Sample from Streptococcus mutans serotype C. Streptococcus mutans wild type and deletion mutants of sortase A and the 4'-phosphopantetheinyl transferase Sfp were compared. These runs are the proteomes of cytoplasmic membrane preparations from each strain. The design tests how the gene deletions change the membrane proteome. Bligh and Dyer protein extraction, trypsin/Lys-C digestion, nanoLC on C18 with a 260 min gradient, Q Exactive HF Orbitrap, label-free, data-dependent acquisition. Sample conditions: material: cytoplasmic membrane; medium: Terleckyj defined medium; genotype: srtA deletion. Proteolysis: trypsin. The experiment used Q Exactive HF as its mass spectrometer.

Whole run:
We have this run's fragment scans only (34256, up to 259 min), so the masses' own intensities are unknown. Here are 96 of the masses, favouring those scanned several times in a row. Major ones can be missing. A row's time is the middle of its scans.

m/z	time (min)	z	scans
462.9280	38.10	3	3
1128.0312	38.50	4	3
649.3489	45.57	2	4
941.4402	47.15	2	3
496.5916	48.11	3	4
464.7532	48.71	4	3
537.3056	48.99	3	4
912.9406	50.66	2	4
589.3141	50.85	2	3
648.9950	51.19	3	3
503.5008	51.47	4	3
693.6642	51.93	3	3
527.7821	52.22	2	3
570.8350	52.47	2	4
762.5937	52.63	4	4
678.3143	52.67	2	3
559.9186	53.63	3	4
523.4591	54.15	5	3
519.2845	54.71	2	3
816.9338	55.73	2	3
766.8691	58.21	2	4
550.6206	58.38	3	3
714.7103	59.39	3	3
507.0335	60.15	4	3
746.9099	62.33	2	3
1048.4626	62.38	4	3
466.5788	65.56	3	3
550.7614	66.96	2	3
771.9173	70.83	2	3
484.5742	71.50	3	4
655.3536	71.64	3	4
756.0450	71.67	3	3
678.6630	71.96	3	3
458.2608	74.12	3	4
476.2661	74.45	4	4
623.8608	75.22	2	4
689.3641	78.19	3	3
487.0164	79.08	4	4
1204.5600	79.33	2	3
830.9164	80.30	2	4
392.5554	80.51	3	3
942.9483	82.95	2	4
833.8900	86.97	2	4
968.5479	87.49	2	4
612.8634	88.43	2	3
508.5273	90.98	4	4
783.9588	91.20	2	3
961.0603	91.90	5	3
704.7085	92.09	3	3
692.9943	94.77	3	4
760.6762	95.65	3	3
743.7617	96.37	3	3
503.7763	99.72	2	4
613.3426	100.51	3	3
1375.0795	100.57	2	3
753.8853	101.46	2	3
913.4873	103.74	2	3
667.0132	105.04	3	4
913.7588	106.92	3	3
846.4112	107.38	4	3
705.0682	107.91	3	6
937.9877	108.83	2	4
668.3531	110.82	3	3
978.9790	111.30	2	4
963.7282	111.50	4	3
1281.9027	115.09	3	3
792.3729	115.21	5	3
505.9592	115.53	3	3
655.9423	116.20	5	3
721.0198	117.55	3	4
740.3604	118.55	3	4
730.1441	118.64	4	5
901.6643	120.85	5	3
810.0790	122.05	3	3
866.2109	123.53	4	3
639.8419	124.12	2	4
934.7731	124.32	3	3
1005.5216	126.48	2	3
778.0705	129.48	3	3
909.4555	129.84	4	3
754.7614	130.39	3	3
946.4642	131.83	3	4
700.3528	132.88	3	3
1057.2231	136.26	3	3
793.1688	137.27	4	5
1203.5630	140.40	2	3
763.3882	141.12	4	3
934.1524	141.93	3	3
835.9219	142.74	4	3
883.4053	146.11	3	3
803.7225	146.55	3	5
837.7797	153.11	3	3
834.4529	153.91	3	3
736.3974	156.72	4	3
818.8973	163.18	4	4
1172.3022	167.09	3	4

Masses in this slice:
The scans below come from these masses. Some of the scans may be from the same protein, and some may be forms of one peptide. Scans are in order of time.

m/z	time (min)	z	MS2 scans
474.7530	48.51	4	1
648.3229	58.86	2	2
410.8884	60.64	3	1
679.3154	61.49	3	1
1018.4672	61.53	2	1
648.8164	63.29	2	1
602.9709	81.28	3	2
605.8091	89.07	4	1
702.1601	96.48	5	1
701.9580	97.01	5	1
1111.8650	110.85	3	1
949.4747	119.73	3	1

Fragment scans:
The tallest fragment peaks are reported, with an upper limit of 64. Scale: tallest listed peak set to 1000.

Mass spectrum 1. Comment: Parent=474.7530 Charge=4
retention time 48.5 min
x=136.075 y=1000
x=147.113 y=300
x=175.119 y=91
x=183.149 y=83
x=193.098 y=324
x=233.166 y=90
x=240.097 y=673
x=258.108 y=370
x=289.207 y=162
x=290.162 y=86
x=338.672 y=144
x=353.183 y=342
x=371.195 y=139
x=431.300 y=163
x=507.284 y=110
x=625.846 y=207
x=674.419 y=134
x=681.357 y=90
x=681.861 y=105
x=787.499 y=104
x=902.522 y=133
Sequences that fit:
* EQLFQGYQDLKDKGVK [99%]
Protein: Diaminopimelate decarboxylase (IGS65_000180, A0AAX1K2E6)
Fragment assignments: imm Y 136.08, b2-H2O 240.10, b2 258.11, b3-H2O 353.18, y1 147.11, y11++ 625.85, y4 431.30, b3 371.20, y6 674.42, y8 902.52, y9-NH3++ 507.28, y12-NH3++ M+1 681.86, y7 787.50, y12-NH3++ 681.36

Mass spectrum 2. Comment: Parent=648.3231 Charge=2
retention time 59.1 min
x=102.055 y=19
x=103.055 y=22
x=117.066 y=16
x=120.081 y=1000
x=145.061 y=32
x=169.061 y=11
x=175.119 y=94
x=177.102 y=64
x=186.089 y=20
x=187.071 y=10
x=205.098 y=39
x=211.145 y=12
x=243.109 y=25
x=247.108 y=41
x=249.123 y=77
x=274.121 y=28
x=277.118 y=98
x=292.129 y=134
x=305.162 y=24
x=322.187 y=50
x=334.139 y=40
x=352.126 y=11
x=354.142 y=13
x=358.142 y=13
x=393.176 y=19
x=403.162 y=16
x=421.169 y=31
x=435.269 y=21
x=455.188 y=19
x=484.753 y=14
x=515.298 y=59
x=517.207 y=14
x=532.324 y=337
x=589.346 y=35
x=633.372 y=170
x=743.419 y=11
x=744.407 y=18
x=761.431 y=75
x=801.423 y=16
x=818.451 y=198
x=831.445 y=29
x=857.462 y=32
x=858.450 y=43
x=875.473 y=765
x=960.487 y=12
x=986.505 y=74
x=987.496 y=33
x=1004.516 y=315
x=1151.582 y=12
Sequences that fit:
* SGFEGGQTPLFR [99%]
Protein: Large ribosomal subunit protein uL15 (rplO, Q8DS31)
Fragment assignments: imm F 120.08, y8 875.47, y4 532.32, y9 1004.52, y7 818.45, y5 633.37, b3 292.13, int FE 277.12, y1 175.12, int FE-CO 249.12, y6 761.43, y9-H2O 986.51, int GF-CO 177.10, y4-NH3 515.30, y2 322.19, y8-NH3 858.45, int GFE 334.14, int GF 205.10, y9-NH3 987.50, b2 145.06, y8-H2O 857.46, b4 421.17, b3-H2O 274.12, int GGQ 243.11, y2-NH3 305.16, y3 435.27, int GQ 186.09, imm E 102.06, a4 393.18, y6-NH3 744.41, y7-NH3 801.42, a2 117.07, b4-H2O 403.16, b6-H2O 517.21, int PL 211.15, y10 1151.58, y6-H2O 743.42, int EG-H2O 169.06, int EG 187.07

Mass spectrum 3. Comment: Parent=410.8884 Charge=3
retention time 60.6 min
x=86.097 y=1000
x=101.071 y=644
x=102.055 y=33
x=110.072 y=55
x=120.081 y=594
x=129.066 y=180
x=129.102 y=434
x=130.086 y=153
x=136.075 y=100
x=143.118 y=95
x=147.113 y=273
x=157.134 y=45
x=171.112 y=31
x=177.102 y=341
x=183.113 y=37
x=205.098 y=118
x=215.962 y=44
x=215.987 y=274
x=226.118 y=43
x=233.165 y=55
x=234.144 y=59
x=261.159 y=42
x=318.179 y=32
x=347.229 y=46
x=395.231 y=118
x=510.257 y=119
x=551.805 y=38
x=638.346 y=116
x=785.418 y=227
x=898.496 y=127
Sequences that fit:
* GAGFLFKDTFK [99%]
Protein: CDP-diacylglycerol--glycerol-3-phosphate 3-phosphatidyltransferase (pgsA, A0AAX1K1W0)
Fragment assignments: imm L/I 86.10, a2 101.07, imm F 120.08, y1-H2O 129.10, int GF-CO 177.10, y1 147.11, y6 785.42, b2 129.07, y1-NH3 130.09, y7 898.50, y4 510.26, int GF 205.10, y3 395.23, y5 638.35, int FL-CO 233.17, int FL 261.16, y9++ 551.81, int GFL 318.18

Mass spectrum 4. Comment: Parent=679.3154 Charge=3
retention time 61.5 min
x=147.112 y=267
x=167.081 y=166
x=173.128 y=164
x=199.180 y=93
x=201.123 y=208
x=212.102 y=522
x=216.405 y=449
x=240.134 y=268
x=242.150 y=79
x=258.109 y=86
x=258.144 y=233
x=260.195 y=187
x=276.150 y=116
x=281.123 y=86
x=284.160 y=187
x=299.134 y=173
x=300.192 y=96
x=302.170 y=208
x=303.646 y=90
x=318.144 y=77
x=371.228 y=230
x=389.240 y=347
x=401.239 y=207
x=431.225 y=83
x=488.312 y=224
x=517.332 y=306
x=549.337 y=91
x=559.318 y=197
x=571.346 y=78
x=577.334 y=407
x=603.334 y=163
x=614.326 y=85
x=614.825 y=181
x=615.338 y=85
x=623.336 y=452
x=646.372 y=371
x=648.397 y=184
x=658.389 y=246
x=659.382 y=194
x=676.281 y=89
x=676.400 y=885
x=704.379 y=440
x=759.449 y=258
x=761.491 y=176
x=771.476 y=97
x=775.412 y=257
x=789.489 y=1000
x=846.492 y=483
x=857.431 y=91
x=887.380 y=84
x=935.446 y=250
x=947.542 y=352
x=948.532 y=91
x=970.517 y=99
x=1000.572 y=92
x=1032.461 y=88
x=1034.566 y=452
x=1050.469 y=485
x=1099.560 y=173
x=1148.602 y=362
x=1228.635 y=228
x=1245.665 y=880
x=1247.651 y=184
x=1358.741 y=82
Sequences that fit:
* ILQEEGC(cam)GVDC(cam)ATDVELK [99%]
Protein: Diaminopimelate decarboxylase (IGS65_000180, A0AAX1K2E6)
Fragment assignments: y9 1050.47, y6 704.38, y3 389.24, y1 147.11, y7 775.41, y8 935.45, y3-H2O 371.23, y4 488.31, y5++ 302.17, y2 260.20, y5 603.33, a2 199.18, y9-H2O 1032.46, b8 887.38
Probable co-eluting peptide: KFTSIVLPNSTSIEKIEK (3+), giving y4 517.33, b5 577.33, y5 646.37, b6 676.40, y7 846.49, y8 947.54, b9 1000.57, y9 1034.57, y11 1245.67, y12 1358.74

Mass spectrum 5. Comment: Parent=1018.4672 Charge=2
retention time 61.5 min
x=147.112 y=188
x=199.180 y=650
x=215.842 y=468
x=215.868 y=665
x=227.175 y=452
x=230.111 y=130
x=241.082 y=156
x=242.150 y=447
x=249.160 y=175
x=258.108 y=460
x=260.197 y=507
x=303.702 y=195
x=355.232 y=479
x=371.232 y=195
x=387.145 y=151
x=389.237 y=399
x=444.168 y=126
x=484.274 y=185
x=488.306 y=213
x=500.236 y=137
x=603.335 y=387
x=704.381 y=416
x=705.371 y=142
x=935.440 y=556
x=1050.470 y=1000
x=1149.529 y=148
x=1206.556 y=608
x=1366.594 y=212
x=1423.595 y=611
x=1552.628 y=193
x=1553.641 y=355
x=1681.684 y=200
The same neutral mass as scan 4, in a different charge state and at about the same time. The peaks in common include scan 4's y1, y2, y3, y4, y5, y6, y8 and y9.
Sequences that fit:
* ILQEEGC(cam)GVDC(cam)ATDVELK [99%]
Protein: Diaminopimelate decarboxylase (IGS65_000180, A0AAX1K2E6)
Fragment assignments: y9 1050.47, a2 199.18, y13 1423.60, y11 1206.56, y8 935.44, y2 260.20, b3 355.23, int QE 258.11, b2 227.18, int LQ 242.15, y6 704.38, y3 389.24, y5 603.34, y4 488.31, y12 1366.59, y15 1681.68, y3-H2O 371.23, y1 147.11, b4 484.27, y10 1149.53, int LQEE 500.24, int QE-CO 230.11, int QEEG 444.17

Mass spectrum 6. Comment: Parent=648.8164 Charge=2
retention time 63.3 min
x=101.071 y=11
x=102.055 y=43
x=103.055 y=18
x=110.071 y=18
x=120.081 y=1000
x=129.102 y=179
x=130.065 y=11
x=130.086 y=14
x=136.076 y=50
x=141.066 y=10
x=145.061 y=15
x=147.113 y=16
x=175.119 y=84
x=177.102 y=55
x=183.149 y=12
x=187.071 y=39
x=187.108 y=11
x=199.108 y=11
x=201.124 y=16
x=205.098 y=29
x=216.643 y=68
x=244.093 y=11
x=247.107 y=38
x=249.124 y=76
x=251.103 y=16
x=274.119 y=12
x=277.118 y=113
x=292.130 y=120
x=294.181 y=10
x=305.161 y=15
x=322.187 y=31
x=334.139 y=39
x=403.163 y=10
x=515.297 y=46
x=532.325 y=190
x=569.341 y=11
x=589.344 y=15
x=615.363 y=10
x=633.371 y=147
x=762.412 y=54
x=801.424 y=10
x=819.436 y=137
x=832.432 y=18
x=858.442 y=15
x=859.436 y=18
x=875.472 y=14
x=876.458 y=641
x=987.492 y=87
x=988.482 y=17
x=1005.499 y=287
Compared with scan 2, the neutral mass is about 0.99 Da heavier. The peaks in common include scan 2's b2, b3, y1, y2, y4 and y5. Moved by the same mass: scan 2's y6 to 762.41, y7 to 819.44, y8 to 876.46, y9 to 1005.50.
Sequences that fit:
* SGFEGGQ(deam)TPLFR [99%]
Protein: Large ribosomal subunit protein uL15 (rplO, Q8DS31)
Fragment assignments: imm F 120.08, y8 876.46, y9 1005.50, y4 532.33, y5 633.37, y7 819.44, b3 292.13, int FE 277.12, y9-H2O 987.49, y1 175.12, int FE-CO 249.12, int GF-CO 177.10, y6 762.41, y4-NH3 515.30, imm E 102.06, int GFE 334.14, int EG 187.07, y2 322.19, int GF 205.10, y8-NH3 859.44, y9-NH3 988.48, y8-H2O 858.44, y2-NH3 305.16, b2 145.06, b3-H2O 274.12, int EGG 244.09, int TP 199.11, y7-H2O 801.42, b4-H2O 403.16, y5-H2O 615.36

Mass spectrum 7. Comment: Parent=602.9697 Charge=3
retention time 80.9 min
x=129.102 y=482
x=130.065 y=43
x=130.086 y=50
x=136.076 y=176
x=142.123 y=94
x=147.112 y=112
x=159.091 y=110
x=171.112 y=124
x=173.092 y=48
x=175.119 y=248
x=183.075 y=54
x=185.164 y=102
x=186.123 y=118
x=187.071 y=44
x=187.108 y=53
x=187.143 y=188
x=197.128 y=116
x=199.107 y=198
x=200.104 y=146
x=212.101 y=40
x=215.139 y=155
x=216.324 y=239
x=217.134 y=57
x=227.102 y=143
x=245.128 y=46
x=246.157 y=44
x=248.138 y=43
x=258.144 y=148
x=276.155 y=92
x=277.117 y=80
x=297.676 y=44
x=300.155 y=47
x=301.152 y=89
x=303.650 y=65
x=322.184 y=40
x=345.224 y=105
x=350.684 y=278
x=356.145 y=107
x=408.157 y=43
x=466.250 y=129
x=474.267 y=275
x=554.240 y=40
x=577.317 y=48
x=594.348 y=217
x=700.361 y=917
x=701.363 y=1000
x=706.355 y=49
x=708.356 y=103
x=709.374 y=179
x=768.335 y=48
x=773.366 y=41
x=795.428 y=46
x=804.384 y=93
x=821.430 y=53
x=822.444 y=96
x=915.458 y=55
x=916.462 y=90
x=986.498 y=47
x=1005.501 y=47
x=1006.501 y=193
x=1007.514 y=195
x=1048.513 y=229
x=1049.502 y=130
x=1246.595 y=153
Sequences that fit:
* ITAQFPTPFHLYDEK [90%]
Protein: Diaminopimelate decarboxylase (IGS65_000180, A0AAX1K2E6)
Fragment assignments: b12-NH3++ 700.36, y1-H2O 129.10, y8 1048.51, a2 187.14, imm Y 136.08, b2 215.14, y10 1246.60, y2-H2O 258.14, b2-H2O 197.13, y1 147.11, y6 804.38, y2 276.16, int TAQ 301.15, y1-NH3 130.09, b9-NH3 986.50, y4 554.24
Probable co-eluting peptide: GKIMFEIADVPEEVAR (3+), giving y1 175.12, b2 186.12, y2 246.16, y3 345.22, y4 474.27, b5 577.32, b6 706.36, b9 1005.50

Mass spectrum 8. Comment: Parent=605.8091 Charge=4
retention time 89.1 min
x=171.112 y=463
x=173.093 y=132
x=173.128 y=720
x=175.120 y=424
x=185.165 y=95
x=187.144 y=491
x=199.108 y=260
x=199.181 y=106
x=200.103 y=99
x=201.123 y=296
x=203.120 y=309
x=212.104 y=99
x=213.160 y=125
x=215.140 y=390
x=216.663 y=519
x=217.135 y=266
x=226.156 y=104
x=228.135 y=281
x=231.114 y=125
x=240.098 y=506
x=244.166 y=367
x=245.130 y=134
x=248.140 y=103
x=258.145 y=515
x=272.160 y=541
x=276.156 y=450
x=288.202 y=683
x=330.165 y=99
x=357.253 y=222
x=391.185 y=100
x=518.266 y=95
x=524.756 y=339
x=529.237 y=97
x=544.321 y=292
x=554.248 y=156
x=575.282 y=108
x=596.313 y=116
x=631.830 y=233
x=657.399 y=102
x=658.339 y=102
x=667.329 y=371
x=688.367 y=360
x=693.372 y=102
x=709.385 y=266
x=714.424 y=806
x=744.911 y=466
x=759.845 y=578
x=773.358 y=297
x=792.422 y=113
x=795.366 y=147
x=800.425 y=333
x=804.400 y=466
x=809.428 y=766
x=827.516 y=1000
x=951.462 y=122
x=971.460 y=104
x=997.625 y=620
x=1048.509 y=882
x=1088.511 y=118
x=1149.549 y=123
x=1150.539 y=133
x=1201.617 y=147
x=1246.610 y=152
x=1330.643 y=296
Compared with scan 7, the neutral mass is about 613.32 Da heavier. Shared peaks include that scan's y2, y4, y6, y8 and y10.
Sequences that fit:
* EQLDKITAQFPTPFHLYDEK [90%]
Protein: Diaminopimelate decarboxylase (IGS65_000180, A0AAX1K2E6)
Fragment assignments: y8 1048.51, y2-H2O 258.15, b2-H2O 240.10, y6 804.40, y2 276.16, y5 667.33, y8++ 524.76, int PFHLYD 773.36, b6-H2O 709.39, y4 554.25, y10 1246.61, y9 1149.55, y7 951.46, b5-H2O 596.31, y9++ 575.28, int PFHLY 658.34, int PTPFHL 693.37, y3 391.19, int HLYD 529.24
Probable co-eluting peptide: TLGIIGLGAIGAR (2+), giving y1 175.12, b2 215.14, b3 272.16, y6 544.32, y8 714.42, y9 827.52

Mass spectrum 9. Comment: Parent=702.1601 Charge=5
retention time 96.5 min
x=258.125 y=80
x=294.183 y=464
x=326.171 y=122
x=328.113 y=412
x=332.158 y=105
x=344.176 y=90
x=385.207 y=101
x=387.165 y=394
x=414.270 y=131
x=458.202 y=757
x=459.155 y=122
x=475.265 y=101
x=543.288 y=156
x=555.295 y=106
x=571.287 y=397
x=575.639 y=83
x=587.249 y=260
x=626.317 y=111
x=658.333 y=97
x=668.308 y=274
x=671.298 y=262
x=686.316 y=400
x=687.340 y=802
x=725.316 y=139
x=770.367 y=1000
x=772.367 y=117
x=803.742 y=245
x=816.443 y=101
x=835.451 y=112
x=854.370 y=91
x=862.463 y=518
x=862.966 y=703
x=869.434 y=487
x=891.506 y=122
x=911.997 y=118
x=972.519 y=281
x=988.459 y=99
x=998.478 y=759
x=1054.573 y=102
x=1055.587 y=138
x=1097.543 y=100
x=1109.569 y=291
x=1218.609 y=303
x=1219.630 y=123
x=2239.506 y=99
Sequences that fit:
* GSGDKPEVVEVPDDMKVPYAAVIHHEAEVIFK with an M+1 precursor [90%]
Protein: Alpha-acetolactate decarboxylase (budA, A0AAX1K3A6)
Fragment assignments: b8 770.37, b10 998.48, y15++ M+1 862.97, y15++ 862.46, b9 869.43, y2 294.18, int PDD 328.11, int PDDMKV 686.32, y9 1109.57, y8 972.52, b7 671.30, int PDDMK 587.25, y21+++ 803.74, int PEV 326.17, int PDDM 459.16, y16++ 912.00, y7 835.45, y9++ 555.30, int PYA 332.16, b11 1097.54

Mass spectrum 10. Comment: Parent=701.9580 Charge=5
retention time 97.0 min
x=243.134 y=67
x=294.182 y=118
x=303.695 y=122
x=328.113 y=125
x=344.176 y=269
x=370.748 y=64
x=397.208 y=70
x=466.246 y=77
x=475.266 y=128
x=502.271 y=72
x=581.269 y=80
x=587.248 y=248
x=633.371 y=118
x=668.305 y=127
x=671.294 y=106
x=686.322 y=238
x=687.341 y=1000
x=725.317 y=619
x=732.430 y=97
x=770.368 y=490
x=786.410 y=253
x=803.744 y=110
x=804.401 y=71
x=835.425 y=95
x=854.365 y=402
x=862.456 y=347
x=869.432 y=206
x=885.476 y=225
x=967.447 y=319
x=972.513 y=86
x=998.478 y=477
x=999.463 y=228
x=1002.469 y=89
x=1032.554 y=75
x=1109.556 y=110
Sequences that fit:
* GSGDKPEVVEVPDDMKVPYAAVIHHEAEVIFK [90%]
Protein: Alpha-acetolactate decarboxylase (budA, A0AAX1K3A6)
Fragment assignments: b8 770.37, b10 998.48, y15++ 862.46, int PDDMK 587.25, b9 869.43, int PDD 328.11, y2 294.18, y9 1109.56, y21+++ 803.74, b7 671.29, y8 972.51, y18-H2O++ 1032.55

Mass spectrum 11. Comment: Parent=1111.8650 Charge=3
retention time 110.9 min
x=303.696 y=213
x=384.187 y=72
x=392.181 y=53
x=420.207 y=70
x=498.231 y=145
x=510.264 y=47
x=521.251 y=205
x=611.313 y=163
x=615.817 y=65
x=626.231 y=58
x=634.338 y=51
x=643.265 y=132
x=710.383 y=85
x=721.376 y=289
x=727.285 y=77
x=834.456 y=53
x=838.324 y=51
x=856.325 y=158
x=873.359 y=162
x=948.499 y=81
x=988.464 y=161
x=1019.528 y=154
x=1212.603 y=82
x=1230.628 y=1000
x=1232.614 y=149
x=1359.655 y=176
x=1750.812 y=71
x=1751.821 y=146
Sequences that fit: unknown

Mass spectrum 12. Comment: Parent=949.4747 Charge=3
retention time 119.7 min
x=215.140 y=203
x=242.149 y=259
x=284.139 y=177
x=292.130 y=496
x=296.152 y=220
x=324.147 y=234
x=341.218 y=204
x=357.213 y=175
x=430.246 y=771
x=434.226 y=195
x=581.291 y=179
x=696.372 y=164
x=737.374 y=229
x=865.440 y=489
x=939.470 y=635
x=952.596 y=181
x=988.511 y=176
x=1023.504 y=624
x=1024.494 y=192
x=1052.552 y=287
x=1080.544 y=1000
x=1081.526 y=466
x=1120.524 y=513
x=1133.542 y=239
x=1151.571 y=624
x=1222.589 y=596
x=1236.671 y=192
Sequences that fit: unassigned
A peptide near this m/z would explain some peaks: TIAAAQYASGADVIYQAAGGTGAGVFSEAK (3+), giving b2 215.14, b4 357.21, y4 434.23, y5 581.29, y9 865.44, y11 1023.50, b12 1120.52, y13 1151.57

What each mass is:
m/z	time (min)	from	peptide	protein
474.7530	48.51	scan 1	EQLFQGYQDLKDKGVK	Diaminopimelate decarboxylase (A0AAX1K2E6)
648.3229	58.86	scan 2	SGFEGGQTPLFR	rplO
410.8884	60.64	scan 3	GAGFLFKDTFK	pgsA
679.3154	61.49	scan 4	ILQEEGC(cam)GVDC(cam)ATDVELK	Diaminopimelate decarboxylase (A0AAX1K2E6)
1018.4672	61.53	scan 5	ILQEEGC(cam)GVDC(cam)ATDVELK	Diaminopimelate decarboxylase (A0AAX1K2E6)
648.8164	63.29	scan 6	SGFEGGQ(deam)TPLFR	rplO
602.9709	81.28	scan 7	ITAQFPTPFHLYDEK	Diaminopimelate decarboxylase (A0AAX1K2E6)
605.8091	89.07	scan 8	EQLDKITAQFPTPFHLYDEK	Diaminopimelate decarboxylase (A0AAX1K2E6)
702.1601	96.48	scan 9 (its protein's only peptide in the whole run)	GSGDKPEVVEVPDDMKVPYAAVIHHEAEVIFK with an M+1 precursor	budA (rests on one peptide)
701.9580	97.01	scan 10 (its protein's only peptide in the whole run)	GSGDKPEVVEVPDDMKVPYAAVIHHEAEVIFK	budA (rests on one peptide)
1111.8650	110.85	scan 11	not assigned	-
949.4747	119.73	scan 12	not assigned	-

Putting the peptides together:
- Scans 1, 4, 5, 7 and 8: 4 peptides of Diaminopimelate decarboxylase (IGS65_000180, A0AAX1K2E6). These scans cover residues 9-28, 64-81 and 166-181 of its 416 residues.